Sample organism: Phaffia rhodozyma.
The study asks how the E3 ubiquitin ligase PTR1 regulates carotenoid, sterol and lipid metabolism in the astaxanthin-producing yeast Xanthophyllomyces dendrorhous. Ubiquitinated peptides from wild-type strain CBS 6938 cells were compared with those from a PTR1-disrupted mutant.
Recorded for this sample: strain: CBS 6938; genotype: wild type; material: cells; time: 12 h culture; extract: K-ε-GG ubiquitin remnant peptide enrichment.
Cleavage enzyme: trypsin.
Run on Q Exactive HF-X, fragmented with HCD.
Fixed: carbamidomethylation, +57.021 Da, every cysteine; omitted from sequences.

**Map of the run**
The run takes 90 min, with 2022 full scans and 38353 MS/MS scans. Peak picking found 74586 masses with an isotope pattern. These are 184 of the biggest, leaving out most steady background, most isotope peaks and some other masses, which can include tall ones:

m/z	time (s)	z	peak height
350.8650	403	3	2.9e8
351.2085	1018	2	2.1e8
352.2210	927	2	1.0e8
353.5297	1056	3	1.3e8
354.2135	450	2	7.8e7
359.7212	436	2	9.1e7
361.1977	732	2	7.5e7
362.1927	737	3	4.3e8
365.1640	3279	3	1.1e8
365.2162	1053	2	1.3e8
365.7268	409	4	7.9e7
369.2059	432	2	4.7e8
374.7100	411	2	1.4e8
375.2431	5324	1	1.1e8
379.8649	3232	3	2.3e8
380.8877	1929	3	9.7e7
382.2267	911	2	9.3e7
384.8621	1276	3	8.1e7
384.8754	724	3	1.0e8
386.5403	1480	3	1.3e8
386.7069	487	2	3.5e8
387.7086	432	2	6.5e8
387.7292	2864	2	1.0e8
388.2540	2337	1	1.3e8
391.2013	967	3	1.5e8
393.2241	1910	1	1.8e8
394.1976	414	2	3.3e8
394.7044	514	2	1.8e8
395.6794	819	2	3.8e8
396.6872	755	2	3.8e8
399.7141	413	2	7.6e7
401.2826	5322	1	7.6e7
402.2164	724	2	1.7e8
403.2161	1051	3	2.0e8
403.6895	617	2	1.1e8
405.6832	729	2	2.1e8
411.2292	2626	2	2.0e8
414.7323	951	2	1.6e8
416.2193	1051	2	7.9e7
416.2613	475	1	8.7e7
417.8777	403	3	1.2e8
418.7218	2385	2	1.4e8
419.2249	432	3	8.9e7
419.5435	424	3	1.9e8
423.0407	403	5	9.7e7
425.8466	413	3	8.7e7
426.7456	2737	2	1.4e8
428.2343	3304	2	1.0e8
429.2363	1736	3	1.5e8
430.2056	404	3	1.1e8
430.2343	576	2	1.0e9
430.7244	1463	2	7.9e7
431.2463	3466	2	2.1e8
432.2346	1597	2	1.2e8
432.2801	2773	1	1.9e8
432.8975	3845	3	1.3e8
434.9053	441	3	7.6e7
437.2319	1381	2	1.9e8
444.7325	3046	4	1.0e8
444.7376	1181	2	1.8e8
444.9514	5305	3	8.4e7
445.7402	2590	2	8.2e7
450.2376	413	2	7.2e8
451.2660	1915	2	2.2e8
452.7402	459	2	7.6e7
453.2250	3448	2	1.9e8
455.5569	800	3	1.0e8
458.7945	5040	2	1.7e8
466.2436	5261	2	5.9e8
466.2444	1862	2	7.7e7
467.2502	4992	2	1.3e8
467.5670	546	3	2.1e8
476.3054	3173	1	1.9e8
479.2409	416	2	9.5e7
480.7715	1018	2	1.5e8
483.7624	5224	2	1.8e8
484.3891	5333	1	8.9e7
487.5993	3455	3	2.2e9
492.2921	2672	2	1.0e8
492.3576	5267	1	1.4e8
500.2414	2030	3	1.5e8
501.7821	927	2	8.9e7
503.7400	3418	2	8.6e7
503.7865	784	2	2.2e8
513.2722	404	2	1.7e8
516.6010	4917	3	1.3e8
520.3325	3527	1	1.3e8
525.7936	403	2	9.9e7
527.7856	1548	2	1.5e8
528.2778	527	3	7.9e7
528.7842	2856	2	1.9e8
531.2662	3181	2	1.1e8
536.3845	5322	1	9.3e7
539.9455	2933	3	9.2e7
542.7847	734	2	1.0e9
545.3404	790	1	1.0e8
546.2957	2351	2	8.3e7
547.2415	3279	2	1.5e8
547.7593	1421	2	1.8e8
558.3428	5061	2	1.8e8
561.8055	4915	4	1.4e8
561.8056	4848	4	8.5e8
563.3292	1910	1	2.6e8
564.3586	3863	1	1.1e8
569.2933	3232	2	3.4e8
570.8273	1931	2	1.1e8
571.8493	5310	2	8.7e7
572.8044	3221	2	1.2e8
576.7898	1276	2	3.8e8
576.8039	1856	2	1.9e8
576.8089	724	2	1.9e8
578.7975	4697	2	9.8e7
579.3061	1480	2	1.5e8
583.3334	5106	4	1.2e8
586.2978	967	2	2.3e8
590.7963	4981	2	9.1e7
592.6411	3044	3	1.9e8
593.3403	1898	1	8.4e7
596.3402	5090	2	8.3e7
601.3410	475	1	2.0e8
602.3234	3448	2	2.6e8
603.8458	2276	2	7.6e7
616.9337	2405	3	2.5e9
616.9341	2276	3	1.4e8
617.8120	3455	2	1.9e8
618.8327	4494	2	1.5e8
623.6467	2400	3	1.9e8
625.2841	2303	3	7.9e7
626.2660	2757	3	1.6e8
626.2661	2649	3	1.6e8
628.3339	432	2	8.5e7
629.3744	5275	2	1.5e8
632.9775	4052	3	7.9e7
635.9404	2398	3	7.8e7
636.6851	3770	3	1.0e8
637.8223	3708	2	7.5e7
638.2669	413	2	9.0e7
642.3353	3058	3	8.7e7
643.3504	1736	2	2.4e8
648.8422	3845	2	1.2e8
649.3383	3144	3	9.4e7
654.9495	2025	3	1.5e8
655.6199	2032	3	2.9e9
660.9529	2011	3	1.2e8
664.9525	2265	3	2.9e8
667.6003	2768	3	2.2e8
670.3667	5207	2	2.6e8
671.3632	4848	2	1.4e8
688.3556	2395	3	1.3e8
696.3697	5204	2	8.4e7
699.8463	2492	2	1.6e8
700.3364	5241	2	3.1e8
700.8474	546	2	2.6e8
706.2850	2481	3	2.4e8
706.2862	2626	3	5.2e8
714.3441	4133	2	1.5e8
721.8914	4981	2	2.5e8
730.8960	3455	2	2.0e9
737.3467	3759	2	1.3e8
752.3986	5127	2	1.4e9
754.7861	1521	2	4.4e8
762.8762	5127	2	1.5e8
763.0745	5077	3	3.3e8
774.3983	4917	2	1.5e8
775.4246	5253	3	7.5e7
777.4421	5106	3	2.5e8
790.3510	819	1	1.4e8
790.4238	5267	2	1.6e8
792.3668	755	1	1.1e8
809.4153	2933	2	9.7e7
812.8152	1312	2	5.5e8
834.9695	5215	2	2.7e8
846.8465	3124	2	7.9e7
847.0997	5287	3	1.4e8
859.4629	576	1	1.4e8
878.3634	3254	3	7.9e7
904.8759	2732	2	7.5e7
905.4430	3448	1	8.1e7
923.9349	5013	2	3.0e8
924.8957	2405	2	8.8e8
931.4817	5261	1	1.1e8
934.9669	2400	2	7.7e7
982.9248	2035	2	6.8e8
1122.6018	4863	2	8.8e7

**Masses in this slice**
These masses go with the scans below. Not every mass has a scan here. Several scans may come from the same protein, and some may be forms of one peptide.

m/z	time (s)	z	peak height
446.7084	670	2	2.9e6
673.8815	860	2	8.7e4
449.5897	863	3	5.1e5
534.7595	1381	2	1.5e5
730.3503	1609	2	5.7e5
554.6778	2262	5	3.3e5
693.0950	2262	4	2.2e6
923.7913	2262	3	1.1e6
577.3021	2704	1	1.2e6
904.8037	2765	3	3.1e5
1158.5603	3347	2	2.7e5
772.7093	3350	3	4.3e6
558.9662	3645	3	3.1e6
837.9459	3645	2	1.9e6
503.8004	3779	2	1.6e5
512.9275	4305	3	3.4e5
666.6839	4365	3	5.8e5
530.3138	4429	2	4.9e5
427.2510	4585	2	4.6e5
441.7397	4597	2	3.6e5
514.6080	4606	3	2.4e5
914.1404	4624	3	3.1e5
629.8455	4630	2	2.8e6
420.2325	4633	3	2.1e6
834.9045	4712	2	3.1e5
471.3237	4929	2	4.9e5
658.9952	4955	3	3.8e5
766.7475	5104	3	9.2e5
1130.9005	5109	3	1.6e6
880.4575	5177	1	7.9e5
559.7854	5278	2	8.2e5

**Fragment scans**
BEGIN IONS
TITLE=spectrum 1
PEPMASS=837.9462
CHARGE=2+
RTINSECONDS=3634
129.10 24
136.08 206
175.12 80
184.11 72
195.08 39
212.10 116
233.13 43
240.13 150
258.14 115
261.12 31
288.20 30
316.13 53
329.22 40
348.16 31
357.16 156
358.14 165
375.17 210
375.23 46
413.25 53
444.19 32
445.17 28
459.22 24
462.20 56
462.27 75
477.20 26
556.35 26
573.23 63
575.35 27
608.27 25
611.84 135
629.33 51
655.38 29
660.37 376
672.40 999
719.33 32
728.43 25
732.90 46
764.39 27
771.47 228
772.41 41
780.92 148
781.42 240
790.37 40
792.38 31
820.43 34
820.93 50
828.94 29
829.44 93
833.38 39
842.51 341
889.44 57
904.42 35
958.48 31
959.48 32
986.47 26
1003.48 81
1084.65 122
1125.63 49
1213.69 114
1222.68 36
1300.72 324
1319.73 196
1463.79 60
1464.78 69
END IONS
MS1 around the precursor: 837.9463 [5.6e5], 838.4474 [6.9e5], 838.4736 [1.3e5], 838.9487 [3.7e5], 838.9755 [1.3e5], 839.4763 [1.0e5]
Peaks accounted for: 672.40 (y6+); 842.51 (y8+); 1300.72 (y11+); 781.42 (y13++ isotope); 771.47 (y7+); 375.17 (b3+); 136.08 (Imm-Y); 358.14 (b3-NH3+); 357.16 (b3-H2O+); 780.92 (y13++); 1084.65 (y9+); 212.10 (b2+); 1213.69 (y10+); 829.44 (prec-NH3++); 1003.48 (b8+); 175.12 (y1+); 462.27 (y4+); 184.11 (a2+); 1464.78 (y12+ isotope); 573.23 (b5-H2O+); 1463.79 (y12+); 462.20 (b4+); 413.25 (int. K[GG]AV); 375.23 (y3+); 233.13 (int. PY-CO); 772.41 (y13-NH3++); 790.37 (int. PYSEK[GG]A); 195.08 (b2-NH3+); 833.38 (b6+); 904.42 (b7+); 719.33 (int. PYSEK[GG]); 444.19 (b4-H2O+); 261.12 (int. PY); 348.16 (int. PYS); 288.20 (y2+); 655.38 (y6-NH3+); 828.94 (prec-H2O++); 445.17 (b4-NH3+); 575.35 (y5+); 477.20 (int. PYSE); 459.22 (int. SEK[GG])
First choice: NPYSEK[GG]AVPLSSLR
Certainty: firm, 99%
Next best: none

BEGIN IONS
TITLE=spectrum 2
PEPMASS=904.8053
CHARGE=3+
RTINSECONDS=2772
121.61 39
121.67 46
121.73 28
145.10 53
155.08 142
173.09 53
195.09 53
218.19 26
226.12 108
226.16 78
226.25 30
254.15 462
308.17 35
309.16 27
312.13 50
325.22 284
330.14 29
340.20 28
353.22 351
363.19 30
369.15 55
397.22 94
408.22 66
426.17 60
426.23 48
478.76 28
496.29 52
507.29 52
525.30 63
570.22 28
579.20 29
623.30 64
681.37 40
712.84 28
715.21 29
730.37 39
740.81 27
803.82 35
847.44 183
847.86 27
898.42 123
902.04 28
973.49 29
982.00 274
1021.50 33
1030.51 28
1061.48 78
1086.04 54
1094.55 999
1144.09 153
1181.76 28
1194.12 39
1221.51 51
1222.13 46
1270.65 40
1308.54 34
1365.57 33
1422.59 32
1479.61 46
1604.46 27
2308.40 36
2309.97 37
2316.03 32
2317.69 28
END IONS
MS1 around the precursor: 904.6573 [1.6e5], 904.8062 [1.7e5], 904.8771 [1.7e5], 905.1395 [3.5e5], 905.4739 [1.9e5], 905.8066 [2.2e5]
Peaks accounted for: 1094.55 (y19++); 254.15 (int. PGV); 353.22 (int. PGVV); 982.00 (y17++); 847.44 (y23+++); 1144.09 (y20++); 155.08 (b2-H2O+); 226.12 (int. PQ); 408.22 (b5-H2O+); 623.30 (y5+); 525.30 (b6+); 1086.04 (y19-NH3++); 145.10 (a2+); 173.09 (b2+); 507.29 (b6-H2O+); 426.23 (b5+); 1222.13 (y22++); 1270.65 (y23++); 730.37 (y12-H2O++); 363.19 (y3+); 973.49 (y17-NH3++); 309.16 (b4-H2O+)
First choice: TAPGVVPQPVSTTRPSASK[GG]NPYSEK
Certainty: good, 90%
Next best: none

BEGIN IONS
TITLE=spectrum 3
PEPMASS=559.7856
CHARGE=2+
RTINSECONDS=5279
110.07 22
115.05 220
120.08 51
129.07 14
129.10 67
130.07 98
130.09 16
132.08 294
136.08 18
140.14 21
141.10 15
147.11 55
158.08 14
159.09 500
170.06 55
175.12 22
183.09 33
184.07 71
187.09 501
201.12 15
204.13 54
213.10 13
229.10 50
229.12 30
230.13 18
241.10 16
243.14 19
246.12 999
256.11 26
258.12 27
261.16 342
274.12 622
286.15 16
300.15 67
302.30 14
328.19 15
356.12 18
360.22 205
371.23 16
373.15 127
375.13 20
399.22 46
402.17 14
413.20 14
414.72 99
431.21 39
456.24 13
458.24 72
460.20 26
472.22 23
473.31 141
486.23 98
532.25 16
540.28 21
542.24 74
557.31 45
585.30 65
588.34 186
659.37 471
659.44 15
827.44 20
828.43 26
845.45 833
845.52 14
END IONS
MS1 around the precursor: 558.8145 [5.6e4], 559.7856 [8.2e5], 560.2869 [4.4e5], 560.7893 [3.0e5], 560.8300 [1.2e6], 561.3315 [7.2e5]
Peaks accounted for: 246.12 (a2+); 845.45 (y8+); 274.12 (b2+); 159.09 (Imm-W); 659.37 (y7+); 261.16 (y3+); 115.05 (int. GG); 360.22 (y4+); 588.34 (y6+); 473.31 (y5+); 373.15 (int. WAD); 414.72 (y8-NH3++); 486.23 (int. WADL); 129.10 (y1-H2O+); 300.15 (int. ADL); 147.11 (y1+); 204.13 (y2+); 399.22 (int. ADLV); 229.12 (int. DL); 258.12 (int. WA); 460.20 (b3+); 828.43 (y8-NH3+); 256.11 (b2-H2O+); 827.44 (y8-H2O+); 243.14 (y3-H2O+); 230.13 (int. WA-CO); 286.15 (y6-NH3++); 130.09 (y1-NH3+); 328.19 (int. DLV); 201.12 (int. DL-CO)
First choice: SWWADLVGGK
Certainty: firm, 99%
Next best: none

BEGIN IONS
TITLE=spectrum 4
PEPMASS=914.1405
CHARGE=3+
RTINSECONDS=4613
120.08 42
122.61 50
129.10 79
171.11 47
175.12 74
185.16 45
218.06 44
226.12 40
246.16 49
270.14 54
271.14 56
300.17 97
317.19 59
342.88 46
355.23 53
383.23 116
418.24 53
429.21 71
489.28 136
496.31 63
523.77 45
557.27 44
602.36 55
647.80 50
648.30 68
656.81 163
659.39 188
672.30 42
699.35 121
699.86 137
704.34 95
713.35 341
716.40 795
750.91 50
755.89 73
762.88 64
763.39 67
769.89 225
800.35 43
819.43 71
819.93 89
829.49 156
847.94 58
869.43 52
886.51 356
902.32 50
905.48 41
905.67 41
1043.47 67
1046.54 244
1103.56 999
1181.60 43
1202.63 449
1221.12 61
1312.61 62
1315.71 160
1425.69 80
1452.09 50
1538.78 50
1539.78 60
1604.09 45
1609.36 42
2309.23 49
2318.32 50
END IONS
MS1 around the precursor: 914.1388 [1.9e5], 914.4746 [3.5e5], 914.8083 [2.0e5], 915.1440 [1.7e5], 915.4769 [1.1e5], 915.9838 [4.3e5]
Peaks accounted for: 1103.56 (y12+); 716.40 (y8+); 1202.63 (y13+); 886.51 (y10+); 713.35 (b12++); 1046.54 (y11+); 769.89 (b13++); 659.39 (y7+); 656.81 (b11++); 1315.71 (y14+); 829.49 (y9+); 489.28 (y5+); 383.23 (int. PTAI); 300.17 (b2+); 704.34 (b12-H2O++); 819.93 (b14++ isotope); 1425.69 (b12+); 175.12 (y1+); 819.43 (b14++); 429.21 (b3+); 648.30 (b11-NH3++); 1043.47 (b8+); 496.31 (int. PTAII); 1312.61 (b11+); 1221.12 (y24++); 1539.78 (b13+ isotope); 317.19 (y3+); 847.94 (b15++); 602.36 (y6+); 270.14 (int. PTA); 418.24 (y4+); 647.80 (b11-H2O++); 1538.78 (b13+); 246.16 (y2+); 171.11 (int. GI); 523.77 (y11++); 557.27 (b4+); 218.06 (int. GC); 800.35 (b6+); 672.30 (b5+)
First choice: GK[GG]EQDQDKPTAIIVGCGIGGIATAAR
Certainty: firm, 99%
Next best: none

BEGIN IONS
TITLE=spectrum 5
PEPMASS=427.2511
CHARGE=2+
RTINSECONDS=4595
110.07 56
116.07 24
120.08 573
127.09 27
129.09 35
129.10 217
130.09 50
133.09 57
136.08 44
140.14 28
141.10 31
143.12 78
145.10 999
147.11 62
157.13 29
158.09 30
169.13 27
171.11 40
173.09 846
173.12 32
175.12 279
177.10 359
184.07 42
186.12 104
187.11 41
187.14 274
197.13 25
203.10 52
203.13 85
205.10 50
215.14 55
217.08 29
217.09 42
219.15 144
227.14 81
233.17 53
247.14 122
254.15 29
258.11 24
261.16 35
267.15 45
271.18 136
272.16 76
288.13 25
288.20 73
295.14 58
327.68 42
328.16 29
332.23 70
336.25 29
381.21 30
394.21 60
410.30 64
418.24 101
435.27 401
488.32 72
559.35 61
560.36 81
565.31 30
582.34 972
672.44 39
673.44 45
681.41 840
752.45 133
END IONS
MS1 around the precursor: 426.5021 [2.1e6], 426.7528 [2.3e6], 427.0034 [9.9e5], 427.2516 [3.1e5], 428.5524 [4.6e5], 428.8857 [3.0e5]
Peaks accounted for: 145.10 (a2+); 582.34 (y4+); 173.09 (b2+); 681.41 (y5+); 120.08 (Imm-F); 435.27 (y3+); 175.12 (y1+); 219.15 (int. VF-CO); 271.18 (y2-NH3+); 752.45 (y6+); 247.14 (int. VF); 418.24 (prec-H2O++); 143.12 (int. AV-CO); 272.16 (b3+); 288.20 (y2+); 394.21 (int. VFF); 295.14 (int. FF); 233.17 (int. FI-CO); 267.15 (int. FF-CO); 171.11 (int. AV); 261.16 (int. FI); 158.09 (y1-NH3+); 565.31 (y4-NH3+); 254.15 (b3-H2O+)
First choice: TAVFFIR
Certainty: firm, 99%
Next best: none

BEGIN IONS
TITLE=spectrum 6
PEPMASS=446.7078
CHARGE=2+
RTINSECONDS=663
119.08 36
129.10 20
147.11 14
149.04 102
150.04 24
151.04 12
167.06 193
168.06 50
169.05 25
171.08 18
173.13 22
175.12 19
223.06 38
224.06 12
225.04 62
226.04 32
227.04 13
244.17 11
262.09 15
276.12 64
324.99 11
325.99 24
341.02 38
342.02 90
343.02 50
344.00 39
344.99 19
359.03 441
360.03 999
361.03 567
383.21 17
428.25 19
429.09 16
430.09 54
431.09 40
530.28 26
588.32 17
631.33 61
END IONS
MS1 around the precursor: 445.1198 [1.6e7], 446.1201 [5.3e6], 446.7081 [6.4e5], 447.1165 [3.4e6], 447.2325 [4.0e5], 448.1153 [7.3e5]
Peaks accounted for: 631.33 (y5+); 530.28 (y4+); 175.12 (y1+); 383.21 (y3+); 262.09 (b2+)
First choice: TCTFAHR
Certainty: good, 90%
Next best: none

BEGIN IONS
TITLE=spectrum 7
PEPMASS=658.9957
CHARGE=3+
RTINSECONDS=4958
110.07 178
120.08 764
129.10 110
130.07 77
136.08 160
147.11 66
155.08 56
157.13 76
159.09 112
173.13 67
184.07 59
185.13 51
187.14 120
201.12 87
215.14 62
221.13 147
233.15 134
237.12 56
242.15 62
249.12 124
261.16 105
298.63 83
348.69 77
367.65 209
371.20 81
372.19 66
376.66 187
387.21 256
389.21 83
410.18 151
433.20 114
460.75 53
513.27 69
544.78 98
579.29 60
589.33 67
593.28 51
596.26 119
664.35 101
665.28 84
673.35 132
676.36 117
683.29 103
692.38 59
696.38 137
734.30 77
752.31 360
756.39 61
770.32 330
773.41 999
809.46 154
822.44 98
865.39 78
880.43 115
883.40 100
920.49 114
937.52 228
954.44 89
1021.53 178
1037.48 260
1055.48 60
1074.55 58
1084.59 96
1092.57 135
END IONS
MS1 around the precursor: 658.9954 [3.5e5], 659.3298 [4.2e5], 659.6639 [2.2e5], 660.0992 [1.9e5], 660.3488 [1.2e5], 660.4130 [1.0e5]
Peaks accounted for: 773.41 (y7+); 120.08 (Imm-F); 752.31 (b8-H2O+); 770.32 (b8+); 1037.48 (b11-H2O+); 387.21 (y7++); 376.66 (b8-H2O++); 1021.53 (y9+); 110.07 (Imm-H); 410.18 (b5+); 221.13 (int. TF-CO); 1092.57 (y10+); 249.12 (int. TF); 596.26 (b6+); 676.36 (y6+); 920.49 (y8+); 433.20 (b9-H2O++); 159.09 (Imm-W); 129.10 (y1-H2O+); 261.16 (y2+); 683.29 (b7+); 883.40 (b9+); 954.44 (b10+); 201.12 (int. SI); 665.28 (b7-H2O+); 298.63 (b6++); 389.21 (y3+); 371.20 (y3-H2O+); 865.39 (b9-H2O+); 157.13 (int. IA-CO); 513.27 (int. PSSLQ); 173.13 (int. SI-CO); 589.33 (y5+); 147.11 (y1+); 372.19 (y3-NH3+); 242.15 (int. LQ); 756.39 (y7-NH3+); 1055.48 (b11+); 1074.55 (y10-H2O+); 460.75 (y8++); 185.13 (int. IA)
First choice: HGSGAWSSIATFPSSLQNK
Certainty: firm, 99%
Next best: none

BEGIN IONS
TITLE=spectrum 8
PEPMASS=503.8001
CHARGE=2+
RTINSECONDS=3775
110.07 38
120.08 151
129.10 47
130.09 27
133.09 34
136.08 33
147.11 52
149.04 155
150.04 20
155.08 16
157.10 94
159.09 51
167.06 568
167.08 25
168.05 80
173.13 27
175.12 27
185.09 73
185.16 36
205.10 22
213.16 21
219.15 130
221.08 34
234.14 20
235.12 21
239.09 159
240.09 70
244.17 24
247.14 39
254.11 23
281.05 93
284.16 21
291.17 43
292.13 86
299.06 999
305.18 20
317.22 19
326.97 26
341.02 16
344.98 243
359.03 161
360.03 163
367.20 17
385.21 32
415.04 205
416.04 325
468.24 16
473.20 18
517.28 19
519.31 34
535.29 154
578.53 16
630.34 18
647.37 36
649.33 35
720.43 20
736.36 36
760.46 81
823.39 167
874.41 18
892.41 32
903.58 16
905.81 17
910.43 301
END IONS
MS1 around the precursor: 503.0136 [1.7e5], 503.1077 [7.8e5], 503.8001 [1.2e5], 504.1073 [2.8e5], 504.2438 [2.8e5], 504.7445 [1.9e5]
Peaks accounted for: 120.08 (Imm-F); 219.15 (a2+); 760.46 (y7+); 147.11 (y1+); 129.10 (y1-H2O+); 247.14 (b2+); 647.37 (y6+); 519.31 (y5+); 130.09 (y1-NH3+); 305.18 (y3+); 630.34 (y6-NH3+)
First choice: FVIQTLSAK
Certainty: good, 90%
Next best: none

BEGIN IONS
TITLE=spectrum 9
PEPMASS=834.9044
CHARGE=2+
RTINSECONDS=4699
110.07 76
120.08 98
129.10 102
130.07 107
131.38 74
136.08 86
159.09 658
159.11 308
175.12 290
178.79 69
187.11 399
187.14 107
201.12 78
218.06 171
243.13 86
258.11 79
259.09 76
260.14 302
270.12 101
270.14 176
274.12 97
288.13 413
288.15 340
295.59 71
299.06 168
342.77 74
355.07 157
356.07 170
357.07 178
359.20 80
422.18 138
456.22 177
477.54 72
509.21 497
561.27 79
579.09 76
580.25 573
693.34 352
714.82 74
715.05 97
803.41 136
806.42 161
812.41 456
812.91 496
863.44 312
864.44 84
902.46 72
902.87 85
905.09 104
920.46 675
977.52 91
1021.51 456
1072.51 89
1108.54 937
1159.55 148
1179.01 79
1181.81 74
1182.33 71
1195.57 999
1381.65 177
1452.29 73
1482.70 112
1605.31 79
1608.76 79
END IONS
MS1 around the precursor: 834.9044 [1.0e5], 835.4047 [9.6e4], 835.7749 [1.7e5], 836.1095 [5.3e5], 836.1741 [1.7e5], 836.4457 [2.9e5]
Peaks accounted for: 1195.57 (y12+); 1108.54 (y11+); 920.46 (y9+); 159.09 (Imm-W); 580.25 (y5+); 509.21 (y4+); 1021.51 (y10+); 288.13 (int. TW); 187.11 (b2+); 693.34 (y6+); 288.15 (b3+); 863.44 (y8+); 159.11 (a2+); 260.14 (int. TW-CO); 175.12 (y1+); 1381.65 (y13+); 456.22 (b4-H2O+); 270.14 (b3-H2O+); 806.42 (y7+); 422.18 (y3+); 1482.70 (y14+); 270.12 (int. TW-H2O); 274.12 (int. WS); 561.27 (b5+); 201.12 (int. VT); 902.46 (y9-H2O+)
First choice: SVTWSSTGGLLASCSR
Certainty: firm, 99%
Next best: none

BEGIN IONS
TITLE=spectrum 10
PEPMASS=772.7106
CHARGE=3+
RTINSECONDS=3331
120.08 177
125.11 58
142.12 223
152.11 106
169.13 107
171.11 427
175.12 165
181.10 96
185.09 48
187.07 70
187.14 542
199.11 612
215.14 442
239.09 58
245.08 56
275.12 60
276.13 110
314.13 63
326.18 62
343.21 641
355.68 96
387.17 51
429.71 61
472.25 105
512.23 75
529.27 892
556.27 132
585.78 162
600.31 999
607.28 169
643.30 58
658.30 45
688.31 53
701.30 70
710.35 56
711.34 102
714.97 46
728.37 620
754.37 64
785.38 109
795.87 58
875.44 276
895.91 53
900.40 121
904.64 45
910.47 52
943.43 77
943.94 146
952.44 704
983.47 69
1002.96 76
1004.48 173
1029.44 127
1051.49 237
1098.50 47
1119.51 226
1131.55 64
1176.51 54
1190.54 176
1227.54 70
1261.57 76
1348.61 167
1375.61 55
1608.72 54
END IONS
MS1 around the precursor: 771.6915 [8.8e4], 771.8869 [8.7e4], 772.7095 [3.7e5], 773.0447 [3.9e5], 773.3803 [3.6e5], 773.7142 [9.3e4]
Peaks accounted for: 600.31 (y6+); 529.27 (y5+); 952.44 (y17++); 343.21 (y3+); 728.37 (y7+); 199.11 (int. TP); 187.14 (a2+); 215.14 (b2+); 171.11 (int. TP-CO); 875.44 (y8+); 1051.49 (y19++); 1119.51 (y10+); 120.08 (Imm-F); 1190.54 (y11+); 1004.48 (y9+); 1348.61 (y13+); 175.12 (y1+); 943.94 (y17-NH3++); 556.27 (int. PSEK[GG]); 276.13 (int. FQ); 472.25 (y4+); 711.34 (y7-NH3+); 181.10 (int. TP-H2O); 355.68 (y7-H2O++); 943.43 (y17-H2O++); 1002.96 (y18++); 1261.57 (y12+); 512.23 (int. PTPSE); 187.07 (int. AD); 754.37 (int. PTPSEK[GG]); 314.13 (int. PSE); 326.18 (y3-NH3+); 429.71 (y8-NH3++); 795.87 (y14++); 643.30 (int. PSEK[GG]S); 245.08 (int. DE); 710.35 (y7-H2O+); 185.09 (int. PS)
First choice: LTPTPSEK[GG]SAADEFQAGEPAR
Certainty: firm, 99%
Next best: none

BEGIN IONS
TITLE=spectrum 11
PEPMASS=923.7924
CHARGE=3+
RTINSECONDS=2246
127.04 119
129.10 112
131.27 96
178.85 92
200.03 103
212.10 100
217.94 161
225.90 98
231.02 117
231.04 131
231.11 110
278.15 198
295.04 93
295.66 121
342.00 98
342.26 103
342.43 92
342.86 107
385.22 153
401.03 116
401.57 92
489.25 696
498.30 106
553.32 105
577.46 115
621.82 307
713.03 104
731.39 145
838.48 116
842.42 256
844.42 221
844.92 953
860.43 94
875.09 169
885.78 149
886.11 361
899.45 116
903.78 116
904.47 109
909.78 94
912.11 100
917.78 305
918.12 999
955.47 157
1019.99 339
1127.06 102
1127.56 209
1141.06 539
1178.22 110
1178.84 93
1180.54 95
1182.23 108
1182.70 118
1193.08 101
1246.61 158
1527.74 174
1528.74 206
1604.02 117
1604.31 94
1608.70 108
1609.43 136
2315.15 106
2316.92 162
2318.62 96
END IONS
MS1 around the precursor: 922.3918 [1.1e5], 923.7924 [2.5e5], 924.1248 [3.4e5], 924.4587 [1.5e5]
Peaks accounted for: 918.12 (prec-NH3+++); 489.25 (y4+); 1141.06 (b21++); 1019.99 (b20++); 621.82 (y9++); 917.78 (prec-H2O+++); 842.42 (b17++); 1528.74 (b16+ isotope); 278.15 (y2+); 1527.74 (b16+); 1246.61 (b23++); 955.47 (b19++); 385.22 (b3+); 731.39 (y5+); 838.48 (b8+); 129.10 (y1-H2O+); 498.30 (b4+); 1193.08 (y22++); 212.10 (int. PN); 860.43 (y6+)
First choice: RVELPAATSSSGGQADRPEEK[GG]PNMK
Certainty: good, 90%
Next best: none

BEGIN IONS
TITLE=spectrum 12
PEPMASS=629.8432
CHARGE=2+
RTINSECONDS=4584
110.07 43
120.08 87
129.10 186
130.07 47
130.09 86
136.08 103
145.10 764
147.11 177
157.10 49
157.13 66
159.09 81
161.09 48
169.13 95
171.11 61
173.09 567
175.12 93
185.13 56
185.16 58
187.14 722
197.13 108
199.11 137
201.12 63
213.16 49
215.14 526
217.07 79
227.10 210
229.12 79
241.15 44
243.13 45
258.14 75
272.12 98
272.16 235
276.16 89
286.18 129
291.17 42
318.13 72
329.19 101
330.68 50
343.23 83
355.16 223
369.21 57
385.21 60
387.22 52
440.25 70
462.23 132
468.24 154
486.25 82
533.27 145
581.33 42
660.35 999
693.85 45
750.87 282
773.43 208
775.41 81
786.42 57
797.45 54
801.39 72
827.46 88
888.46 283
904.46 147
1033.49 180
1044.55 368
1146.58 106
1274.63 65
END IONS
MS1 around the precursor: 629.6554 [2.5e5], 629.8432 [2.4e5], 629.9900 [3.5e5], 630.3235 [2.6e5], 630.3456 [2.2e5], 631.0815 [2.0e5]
Peaks accounted for: 660.35 (y6+); 187.14 (a2+); 215.14 (b2+); 1044.55 (y10+); 888.46 (y8+); 272.16 (b3+); 773.43 (y7+); 129.10 (int. GV-CO); 468.24 (b5-H2O+); 197.13 (b2-H2O+); 136.08 (Imm-Y); 329.19 (y3+); 272.12 (int. GVD); 175.12 (y1+); 486.25 (b5+); 229.12 (int. DI); 201.12 (int. DI-CO); 171.11 (int. LG); 385.21 (int. LGVD); 387.22 (y7++); 330.68 (y6++); 157.10 (int. GV); 581.33 (b6-H2O+)
First choice: TLGVDIPAYPGR
Certainty: firm, 99%
Next best: none

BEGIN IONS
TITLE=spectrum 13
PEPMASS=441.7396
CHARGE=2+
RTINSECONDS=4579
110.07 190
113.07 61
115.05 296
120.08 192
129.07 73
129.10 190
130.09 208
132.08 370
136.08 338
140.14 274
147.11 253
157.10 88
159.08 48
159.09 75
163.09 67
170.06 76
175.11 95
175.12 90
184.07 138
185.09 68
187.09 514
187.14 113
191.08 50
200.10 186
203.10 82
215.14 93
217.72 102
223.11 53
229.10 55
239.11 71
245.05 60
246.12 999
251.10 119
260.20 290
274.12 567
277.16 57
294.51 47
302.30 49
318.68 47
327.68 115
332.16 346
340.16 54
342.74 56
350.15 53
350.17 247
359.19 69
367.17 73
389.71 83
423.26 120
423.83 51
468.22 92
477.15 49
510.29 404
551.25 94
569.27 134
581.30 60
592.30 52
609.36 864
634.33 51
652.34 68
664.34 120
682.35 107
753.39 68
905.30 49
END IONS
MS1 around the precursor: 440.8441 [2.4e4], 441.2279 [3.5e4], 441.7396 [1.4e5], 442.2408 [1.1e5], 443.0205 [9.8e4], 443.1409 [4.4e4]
Peaks accounted for: 246.12 (a2+); 609.36 (y5+); 274.12 (b2+); 510.29 (y4+); 332.16 (int. VSY-H2O); 136.08 (Imm-Y); 260.20 (y2+); 147.11 (y1+); 350.17 (int. VSY); 130.09 (y1-NH3+); 129.10 (y1-H2O+); 423.26 (y3+); 251.10 (int. SY); 389.71 (y6-NH3++); 159.09 (Imm-W); 277.16 (int. YL); 223.11 (int. SY-CO)
First choice: SWVSYLK
Certainty: firm, 99%
Next best: none

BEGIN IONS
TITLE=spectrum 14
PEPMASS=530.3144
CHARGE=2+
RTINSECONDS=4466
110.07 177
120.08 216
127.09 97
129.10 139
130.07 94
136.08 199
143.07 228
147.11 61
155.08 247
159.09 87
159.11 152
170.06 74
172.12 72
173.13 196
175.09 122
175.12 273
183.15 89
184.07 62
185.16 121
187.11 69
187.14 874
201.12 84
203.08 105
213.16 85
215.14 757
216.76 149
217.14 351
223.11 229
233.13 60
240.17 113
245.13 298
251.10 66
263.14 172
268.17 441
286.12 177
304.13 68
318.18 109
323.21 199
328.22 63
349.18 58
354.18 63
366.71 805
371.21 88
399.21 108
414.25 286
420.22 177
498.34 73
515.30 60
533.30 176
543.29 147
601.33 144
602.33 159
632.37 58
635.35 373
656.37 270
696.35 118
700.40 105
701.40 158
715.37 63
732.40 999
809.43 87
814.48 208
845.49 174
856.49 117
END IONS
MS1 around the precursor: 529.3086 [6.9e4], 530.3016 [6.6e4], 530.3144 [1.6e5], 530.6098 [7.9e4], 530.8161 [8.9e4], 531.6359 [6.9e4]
Peaks accounted for: 732.40 (y6+); 187.14 (a2+); 366.71 (y6++); 215.14 (b2+); 635.35 (y5+); 414.25 (y7-H2O++); 175.12 (y1+); 223.11 (int. SY-CO); 136.08 (Imm-Y); 845.49 (y7+); 318.18 (y5++); 251.10 (int. SY); 328.22 (b3+); 715.37 (y6-NH3+)
First choice: TLLPPSYLR
Certainty: tentative, 60%
Next best: none

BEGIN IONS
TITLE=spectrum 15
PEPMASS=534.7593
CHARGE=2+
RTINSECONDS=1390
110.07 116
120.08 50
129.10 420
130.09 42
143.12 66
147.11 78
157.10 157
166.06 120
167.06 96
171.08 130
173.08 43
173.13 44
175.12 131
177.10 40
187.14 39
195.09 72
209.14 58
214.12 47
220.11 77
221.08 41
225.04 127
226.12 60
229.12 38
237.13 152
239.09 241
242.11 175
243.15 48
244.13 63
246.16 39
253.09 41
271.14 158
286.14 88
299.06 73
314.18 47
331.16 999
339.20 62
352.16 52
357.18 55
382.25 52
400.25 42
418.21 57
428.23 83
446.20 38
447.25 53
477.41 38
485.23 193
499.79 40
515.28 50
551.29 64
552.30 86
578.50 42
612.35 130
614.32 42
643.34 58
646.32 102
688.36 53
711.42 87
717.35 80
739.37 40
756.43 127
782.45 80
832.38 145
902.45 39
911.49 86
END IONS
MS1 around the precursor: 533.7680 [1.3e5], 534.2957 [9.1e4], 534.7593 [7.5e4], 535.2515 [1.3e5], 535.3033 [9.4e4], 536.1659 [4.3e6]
Peaks accounted for: 129.10 (y1-H2O+); 485.23 (y8++); 237.13 (b2+); 832.38 (y7+); 110.07 (Imm-H); 646.32 (y5+); 717.35 (y6+); 147.11 (y1+); 209.14 (a2+); 352.16 (b3+); 130.09 (y1-NH3+)
First choice: VHDAPSWEK
Certainty: firm, 99%
Next best: none

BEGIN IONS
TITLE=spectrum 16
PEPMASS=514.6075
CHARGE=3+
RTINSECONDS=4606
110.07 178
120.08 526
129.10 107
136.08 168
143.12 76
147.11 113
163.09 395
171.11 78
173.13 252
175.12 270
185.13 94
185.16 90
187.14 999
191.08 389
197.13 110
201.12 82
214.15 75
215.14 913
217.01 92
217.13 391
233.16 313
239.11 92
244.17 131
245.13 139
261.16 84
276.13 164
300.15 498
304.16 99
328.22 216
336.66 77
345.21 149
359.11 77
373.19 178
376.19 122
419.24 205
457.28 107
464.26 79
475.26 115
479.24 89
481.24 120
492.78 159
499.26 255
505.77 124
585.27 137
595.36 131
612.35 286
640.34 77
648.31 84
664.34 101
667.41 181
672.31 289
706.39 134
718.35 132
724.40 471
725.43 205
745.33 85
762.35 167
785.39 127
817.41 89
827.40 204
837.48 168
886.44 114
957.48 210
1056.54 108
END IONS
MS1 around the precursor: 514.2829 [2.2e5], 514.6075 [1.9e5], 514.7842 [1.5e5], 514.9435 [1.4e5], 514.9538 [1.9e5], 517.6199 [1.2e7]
Peaks accounted for: 120.08 (Imm-F); 217.13 (a2+); 672.31 (y6+); 175.12 (y1+); 957.48 (y9+); 373.19 (b3+); 110.07 (Imm-H); 245.13 (b2+); 585.27 (y5+); 785.39 (y7+); 886.44 (y8+); 1056.54 (y10+); 479.24 (y9++); 640.34 (y12-H2O++); 336.66 (y6++)
First choice: PFQLVATLSGHTDR
Certainty: firm, 99%
Next best: none

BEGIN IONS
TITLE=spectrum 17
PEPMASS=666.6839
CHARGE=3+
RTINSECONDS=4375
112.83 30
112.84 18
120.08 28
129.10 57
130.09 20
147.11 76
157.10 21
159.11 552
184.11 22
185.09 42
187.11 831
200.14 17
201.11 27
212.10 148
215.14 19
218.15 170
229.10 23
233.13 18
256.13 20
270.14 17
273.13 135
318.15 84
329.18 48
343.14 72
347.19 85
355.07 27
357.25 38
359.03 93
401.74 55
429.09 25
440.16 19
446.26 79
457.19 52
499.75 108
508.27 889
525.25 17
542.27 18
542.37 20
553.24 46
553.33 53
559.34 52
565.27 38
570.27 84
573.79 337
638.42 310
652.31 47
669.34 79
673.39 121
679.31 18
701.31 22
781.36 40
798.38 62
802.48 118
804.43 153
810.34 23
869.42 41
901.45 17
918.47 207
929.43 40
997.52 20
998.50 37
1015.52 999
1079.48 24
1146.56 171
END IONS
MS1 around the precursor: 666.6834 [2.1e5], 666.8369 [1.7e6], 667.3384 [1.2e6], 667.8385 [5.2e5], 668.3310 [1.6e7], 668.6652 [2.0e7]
Peaks accounted for: 802.48 (y7+); 147.11 (y1+); 129.10 (y1-H2O+); 401.74 (y7++); 185.09 (b2+); 357.25 (y3+); 1079.48 (b11-H2O+); 810.34 (b8+); 157.10 (a2+); 542.37 (y5+); 130.09 (y1-NH3+); 256.13 (b3+); 679.31 (b7+)
First choice: SPAPDPNMSLSVPYGKPLK
Certainty: good, 90%
Next best: none
Another precursor seems to contribute: SVMPNMNLVEAK, charge 2, m/z 666.84; its peaks: 187.11 (b2+); 218.15 (y2+); 318.15 (b3+); 347.19 (y3+); 446.26 (y4+); 559.34 (y5+); 673.39 (y6+); 804.43 (y7+); 918.47 (y8+); 1015.52 (y9+); 1146.56 (y10+)

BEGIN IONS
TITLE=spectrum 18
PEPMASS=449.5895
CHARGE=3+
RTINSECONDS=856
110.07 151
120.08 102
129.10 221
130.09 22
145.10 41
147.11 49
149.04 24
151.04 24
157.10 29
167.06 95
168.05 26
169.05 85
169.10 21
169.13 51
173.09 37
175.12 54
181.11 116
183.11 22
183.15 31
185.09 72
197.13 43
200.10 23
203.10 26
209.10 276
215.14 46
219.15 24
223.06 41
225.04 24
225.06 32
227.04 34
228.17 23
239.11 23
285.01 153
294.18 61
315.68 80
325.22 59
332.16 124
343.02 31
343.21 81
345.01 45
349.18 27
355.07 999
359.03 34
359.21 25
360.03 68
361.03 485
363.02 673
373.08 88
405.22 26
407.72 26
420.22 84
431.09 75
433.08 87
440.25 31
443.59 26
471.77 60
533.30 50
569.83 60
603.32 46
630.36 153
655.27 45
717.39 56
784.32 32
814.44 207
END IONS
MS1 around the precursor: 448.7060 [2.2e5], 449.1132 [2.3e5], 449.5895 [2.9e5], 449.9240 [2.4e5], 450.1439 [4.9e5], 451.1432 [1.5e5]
Peaks accounted for: 209.10 (b2+); 630.36 (y6+); 110.07 (Imm-H); 332.16 (y3-NH3+); 181.11 (a2+); 420.22 (y4+); 315.68 (y6++); 471.77 (y9++); 569.83 (y11++); 325.22 (int. PVK); 717.39 (y7+); 175.12 (y1+); 533.30 (y5+); 349.18 (y3+); 407.72 (y8++); 443.59 (prec-H2O+++); 405.22 (b4+); 359.21 (b7++)
First choice: HAPVKPSPLASSR
Certainty: firm, 99%
Next best: none

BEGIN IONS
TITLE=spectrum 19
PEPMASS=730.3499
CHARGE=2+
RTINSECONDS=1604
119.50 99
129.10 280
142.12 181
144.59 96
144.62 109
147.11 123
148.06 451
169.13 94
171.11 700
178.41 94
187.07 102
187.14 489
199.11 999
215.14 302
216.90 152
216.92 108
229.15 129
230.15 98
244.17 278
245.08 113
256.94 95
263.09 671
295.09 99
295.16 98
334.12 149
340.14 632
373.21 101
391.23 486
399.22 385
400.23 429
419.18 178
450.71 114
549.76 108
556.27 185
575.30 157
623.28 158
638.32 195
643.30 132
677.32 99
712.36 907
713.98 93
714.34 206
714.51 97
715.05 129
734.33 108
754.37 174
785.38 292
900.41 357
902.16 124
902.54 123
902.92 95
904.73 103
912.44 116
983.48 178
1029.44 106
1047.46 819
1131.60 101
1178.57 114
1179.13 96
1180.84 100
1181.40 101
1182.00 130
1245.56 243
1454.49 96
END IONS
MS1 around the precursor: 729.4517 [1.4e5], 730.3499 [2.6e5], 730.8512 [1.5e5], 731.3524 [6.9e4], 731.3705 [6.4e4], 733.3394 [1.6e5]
Against scan 10, this peptide measures about 856.42 Da lighter. Shared peaks include scan 10's b2+. Shifted by that mass, divided by the ion's charge: scan 10's y9+ to 148.06 (y1+ here), y10+ to 263.09 (y2+ here), y11+ to 334.12 (y3+ here), y19++ to 623.28 (y11++ here).
Peaks accounted for: 1047.46 (y9+); 263.09 (y2+); 187.14 (a2+); 148.06 (y1+); 215.14 (b2+); 1245.56 (y11+); 714.34 (int. PSEK[GG]SA); 556.27 (int. PSEK[GG]); 754.37 (int. PTPSEK[GG]); 623.28 (y11++); 334.12 (y3+); 643.30 (int. PSEK[GG]S); 245.08 (y2-H2O+); 734.33 (y6+); 1029.44 (y9-H2O+)
First choice: LTPTPSEK[GG]SAADE
Certainty: firm, 99%
Next best: none

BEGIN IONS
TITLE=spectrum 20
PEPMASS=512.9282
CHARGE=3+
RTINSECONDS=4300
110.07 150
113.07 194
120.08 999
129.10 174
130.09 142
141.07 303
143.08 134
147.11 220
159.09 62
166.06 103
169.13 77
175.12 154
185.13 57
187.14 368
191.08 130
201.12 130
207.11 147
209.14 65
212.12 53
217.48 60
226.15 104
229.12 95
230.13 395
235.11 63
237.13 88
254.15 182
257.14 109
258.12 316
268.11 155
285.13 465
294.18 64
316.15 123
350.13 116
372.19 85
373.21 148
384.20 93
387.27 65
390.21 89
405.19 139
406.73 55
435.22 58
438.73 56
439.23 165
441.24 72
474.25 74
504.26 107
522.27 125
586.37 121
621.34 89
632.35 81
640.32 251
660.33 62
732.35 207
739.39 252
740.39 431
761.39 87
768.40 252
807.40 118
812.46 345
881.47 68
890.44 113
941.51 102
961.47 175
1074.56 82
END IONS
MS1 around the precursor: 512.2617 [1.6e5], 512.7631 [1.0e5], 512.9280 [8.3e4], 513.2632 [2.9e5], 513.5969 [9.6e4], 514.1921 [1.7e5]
Peaks accounted for: 120.08 (Imm-F); 147.11 (y1+); 961.47 (y7+); 129.10 (y1-H2O+); 207.11 (a2+); 130.09 (y1-NH3+); 316.15 (int. SDI); 350.13 (b3+); 890.44 (y6+); 390.21 (y3+); 761.39 (y5+); 1074.56 (y8+); 632.35 (y4+); 235.11 (b2+); 159.09 (Imm-W)
First choice: FSDILAEEK[GG]GWK
Certainty: firm, 99%
Next best: none

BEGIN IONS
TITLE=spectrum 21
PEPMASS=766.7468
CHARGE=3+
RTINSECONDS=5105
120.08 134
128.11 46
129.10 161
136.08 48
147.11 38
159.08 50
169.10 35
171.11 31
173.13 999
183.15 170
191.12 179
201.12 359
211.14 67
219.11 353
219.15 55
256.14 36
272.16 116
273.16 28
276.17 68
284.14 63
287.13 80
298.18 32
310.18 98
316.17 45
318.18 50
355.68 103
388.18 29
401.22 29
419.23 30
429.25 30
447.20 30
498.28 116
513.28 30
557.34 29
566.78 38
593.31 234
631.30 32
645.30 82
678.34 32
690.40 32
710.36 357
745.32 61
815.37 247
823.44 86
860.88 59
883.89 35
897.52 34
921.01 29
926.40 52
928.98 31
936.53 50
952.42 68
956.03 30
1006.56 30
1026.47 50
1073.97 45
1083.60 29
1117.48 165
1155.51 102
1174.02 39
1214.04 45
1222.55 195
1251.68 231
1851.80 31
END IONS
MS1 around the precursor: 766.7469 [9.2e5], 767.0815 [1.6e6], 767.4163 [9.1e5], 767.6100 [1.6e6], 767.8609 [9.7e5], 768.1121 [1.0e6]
Peaks accounted for: 710.36 (y6+); 1251.68 (y11+); 120.08 (Imm-F); 498.28 (y4+); 355.68 (y6++); 823.44 (y7+); 287.13 (b3+); 936.53 (y8+); 159.08 (b2+); 316.17 (int. PAF); 690.40 (y12++); 429.25 (int. PAFI); 956.03 (y17++); 1006.56 (y18++); 1083.60 (y9+); 388.18 (b4+)
First choice: TGQTAEALFKPAFILPDVHSR
Certainty: firm, 99%
Next best: none

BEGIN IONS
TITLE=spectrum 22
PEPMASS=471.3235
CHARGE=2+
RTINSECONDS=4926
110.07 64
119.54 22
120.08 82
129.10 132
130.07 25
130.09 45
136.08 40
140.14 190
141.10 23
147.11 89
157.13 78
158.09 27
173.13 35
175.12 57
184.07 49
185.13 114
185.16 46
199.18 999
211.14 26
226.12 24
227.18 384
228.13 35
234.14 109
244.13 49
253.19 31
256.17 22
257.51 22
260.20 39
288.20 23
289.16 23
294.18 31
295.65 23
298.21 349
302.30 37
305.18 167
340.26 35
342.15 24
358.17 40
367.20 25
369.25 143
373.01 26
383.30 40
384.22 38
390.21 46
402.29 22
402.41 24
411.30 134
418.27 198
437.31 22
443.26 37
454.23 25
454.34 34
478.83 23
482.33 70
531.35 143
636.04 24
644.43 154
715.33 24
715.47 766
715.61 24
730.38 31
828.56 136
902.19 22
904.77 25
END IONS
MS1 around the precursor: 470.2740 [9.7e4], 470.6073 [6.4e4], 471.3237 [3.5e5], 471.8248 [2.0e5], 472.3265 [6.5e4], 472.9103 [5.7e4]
Peaks accounted for: 199.18 (a2+); 715.47 (y7+); 227.18 (b2+); 298.21 (b3+); 418.27 (y4+); 305.18 (y3+); 644.43 (y6+); 531.35 (y5+); 828.56 (y8+); 411.30 (b4+); 129.10 (y1-H2O+); 185.13 (int. IA); 234.14 (y2+); 147.11 (y1+); 157.13 (int. IA-CO); 130.09 (y1-NH3+); 383.30 (a4+); 340.26 (int. LIL)
First choice: IIALILASK
Certainty: firm, 99%
Next best: none

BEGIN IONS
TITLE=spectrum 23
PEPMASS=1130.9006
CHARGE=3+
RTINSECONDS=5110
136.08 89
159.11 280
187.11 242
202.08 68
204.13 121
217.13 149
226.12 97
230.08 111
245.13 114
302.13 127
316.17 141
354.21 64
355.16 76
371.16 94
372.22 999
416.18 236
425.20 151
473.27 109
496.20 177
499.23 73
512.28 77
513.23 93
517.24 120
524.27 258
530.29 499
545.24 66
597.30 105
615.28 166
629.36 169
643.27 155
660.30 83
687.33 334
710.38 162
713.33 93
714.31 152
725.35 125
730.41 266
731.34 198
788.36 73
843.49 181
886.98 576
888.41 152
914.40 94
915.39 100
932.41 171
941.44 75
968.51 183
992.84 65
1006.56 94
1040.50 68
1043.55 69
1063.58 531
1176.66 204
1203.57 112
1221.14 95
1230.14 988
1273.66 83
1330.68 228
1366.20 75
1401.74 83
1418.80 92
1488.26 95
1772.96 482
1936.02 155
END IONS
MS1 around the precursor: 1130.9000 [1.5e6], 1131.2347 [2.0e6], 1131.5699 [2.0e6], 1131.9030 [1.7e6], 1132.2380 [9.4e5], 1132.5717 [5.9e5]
Peaks accounted for: 372.22 (y4+); 1230.14 (y22++); 886.98 (y16++); 1063.58 (y11+); 530.29 (y6+); 1772.96 (y16+); 687.33 (int. PPTEVY); 159.11 (a2+); 730.41 (y8+); 524.27 (int. PPTEV); 187.11 (b2+); 416.18 (b4+); 1330.68 (y25++); 1176.66 (y12+); 731.34 (b7+); 968.51 (y17++); 843.49 (y9+); 496.20 (b5-NH3+); 932.41 (b10+); 629.36 (y7+); 710.38 (int. PQEK[GG]I); 1936.02 (y17+); 643.27 (b6-NH3+); 714.31 (b7-NH3+); 425.20 (int. PPTE); 217.13 (int. PF-CO); 316.17 (int. PFA); 302.13 (b3+); 204.13 (y2+); 517.24 (int. PFAGGS); 245.13 (int. PF); 230.08 (int. DN); 473.27 (y5+); 915.39 (b10-NH3+); 226.12 (int. PQ); 1221.14 (y22-H2O++); 1488.26 (y28++); 1006.56 (y10+); 914.40 (b10-H2O+); 513.23 (b5+); 713.33 (b7-H2O+); 1418.80 (y13+); 136.08 (Imm-Y); 1273.66 (y23++); 660.30 (b6+); 512.28 (y6-H2O+); 355.16 (int. PQE); 1366.20 (y26++); 788.36 (b8+); 202.08 (int. GGS); 354.21 (y4-H2O+)
First choice: SVDNPFAGGSPPTEVYPQEK[GG]IGYLTVGTPAGK
Certainty: firm, 99%
Next best: none

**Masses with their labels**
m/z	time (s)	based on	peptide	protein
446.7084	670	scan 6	TCTFAHR	Uncharacterized conserved protein (A0A0F7STY0)
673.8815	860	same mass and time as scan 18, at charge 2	HAPVKPSPLASSR	Transmembrane protein (A0A0F7SPY6)
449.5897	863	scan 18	HAPVKPSPLASSR	Transmembrane protein (A0A0F7SPY6)
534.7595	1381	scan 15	VHDAPSWEK	Phytoene desaturase (A0A0F7SU58)
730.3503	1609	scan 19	LTPTPSEK[GG]SAADE	Uncharacterized conserved protein (A0A0F7STY0)
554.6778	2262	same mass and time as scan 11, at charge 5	RVELPAATSSSGGQADRPEEK[GG]PNMK	Uncharacterized conserved protein (A0A0F7STY0)
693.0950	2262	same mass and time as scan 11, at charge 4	RVELPAATSSSGGQADRPEEK[GG]PNMK	Uncharacterized conserved protein (A0A0F7STY0)
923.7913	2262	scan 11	RVELPAATSSSGGQADRPEEK[GG]PNMK	Uncharacterized conserved protein (A0A0F7STY0)
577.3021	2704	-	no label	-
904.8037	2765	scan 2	TAPGVVPQPVSTTRPSASK[GG]NPYSEK	Transmembrane protein (A0A0F7SPY6)
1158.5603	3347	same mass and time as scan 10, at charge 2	LTPTPSEK[GG]SAADEFQAGEPAR	Uncharacterized conserved protein (A0A0F7STY0)
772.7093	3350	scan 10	LTPTPSEK[GG]SAADEFQAGEPAR	Uncharacterized conserved protein (A0A0F7STY0)
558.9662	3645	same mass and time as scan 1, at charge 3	NPYSEK[GG]AVPLSSLR	Transmembrane protein (A0A0F7SPY6)
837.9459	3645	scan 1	NPYSEK[GG]AVPLSSLR	Transmembrane protein (A0A0F7SPY6)
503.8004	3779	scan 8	FVIQTLSAK	Phytoene desaturase (A0A0F7SU58)
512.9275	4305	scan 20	FSDILAEEK[GG]GWK	Uncharacterized conserved protein (A0A0F7STY0)
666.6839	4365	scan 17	SPAPDPNMSLSVPYGKPLK	Phytoene desaturase (A0A0F7SU58)
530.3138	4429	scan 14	TLLPPSYLR (uncertain)	Uncharacterized conserved protein (A0A0F7STY0), if the peptide is right
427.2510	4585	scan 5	TAVFFIR	Uncharacterized conserved protein (A0A0F7STY0)
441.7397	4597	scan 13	SWVSYLK	Predicted UDP-galactose transporter (A0A0F7SLV4)
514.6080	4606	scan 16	PFQLVATLSGHTDR	CIA1
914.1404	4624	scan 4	GK[GG]EQDQDKPTAIIVGCGIGGIATAAR	Phytoene desaturase (A0A0F7SU58)
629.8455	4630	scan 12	TLGVDIPAYPGR	Predicted UDP-galactose transporter (A0A0F7SLV4)
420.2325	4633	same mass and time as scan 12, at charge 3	TLGVDIPAYPGR	Predicted UDP-galactose transporter (A0A0F7SLV4)
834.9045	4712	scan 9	SVTWSSTGGLLASCSR	CIA1
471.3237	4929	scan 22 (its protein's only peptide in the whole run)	IIALILASK	Transcription initiation factor TFIID, subunit TAF9 (Also component of histone acetyltransferase SAGA) (A0A0F7SL45) (rests on one peptide)
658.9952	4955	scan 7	HGSGAWSSIATFPSSLQNK	Predicted UDP-galactose transporter (A0A0F7SLV4)
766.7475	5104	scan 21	TGQTAEALFKPAFILPDVHSR	CIA1
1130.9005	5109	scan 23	SVDNPFAGGSPPTEVYPQEK[GG]IGYLTVGTPAGK	Transmembrane protein (A0A0F7SPY6)
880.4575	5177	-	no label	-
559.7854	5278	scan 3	SWWADLVGGK	Phytoene desaturase (A0A0F7SU58)

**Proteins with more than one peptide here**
- Scans 1, 2, 18 and 23: 4 peptides of Transmembrane protein (A0A0F7SPY6, Phaffia rhodozyma). These scans cover residues 77-109, 141-153 and 214-245 of its 297 residues.
- Scans 3, 4, 8, 15 and 17: 5 peptides of Phytoene desaturase (A0A0F7SU58, Phaffia rhodozyma). These scans cover residues 2-27, 316-325, 424-432, 447-455 and 523-541 of its 582 residues.
- Scans 5, 6, 10, 11, 19 and 20: 6 peptides of Uncharacterized conserved protein (A0A0F7STY0, Phaffia rhodozyma). These scans cover residues 280-298, 426-432, 466-490 and 558-578 of its 686 residues. Scan 14 may belong here too.
- Scans 7, 12 and 13: 3 peptides of Predicted UDP-galactose transporter (A0A0F7SLV4, Phaffia rhodozyma). These scans cover residues 572-590, 628-634 and 1057-1068 of its 1341 residues.
- Scans 9, 16 and 21: 3 peptides of Probable cytosolic iron-sulfur protein assembly protein 1 (CIA1, A0A0F7SS68, Phaffia rhodozyma). These scans cover residues 2-15, 127-142 and 242-262 of its 384 residues.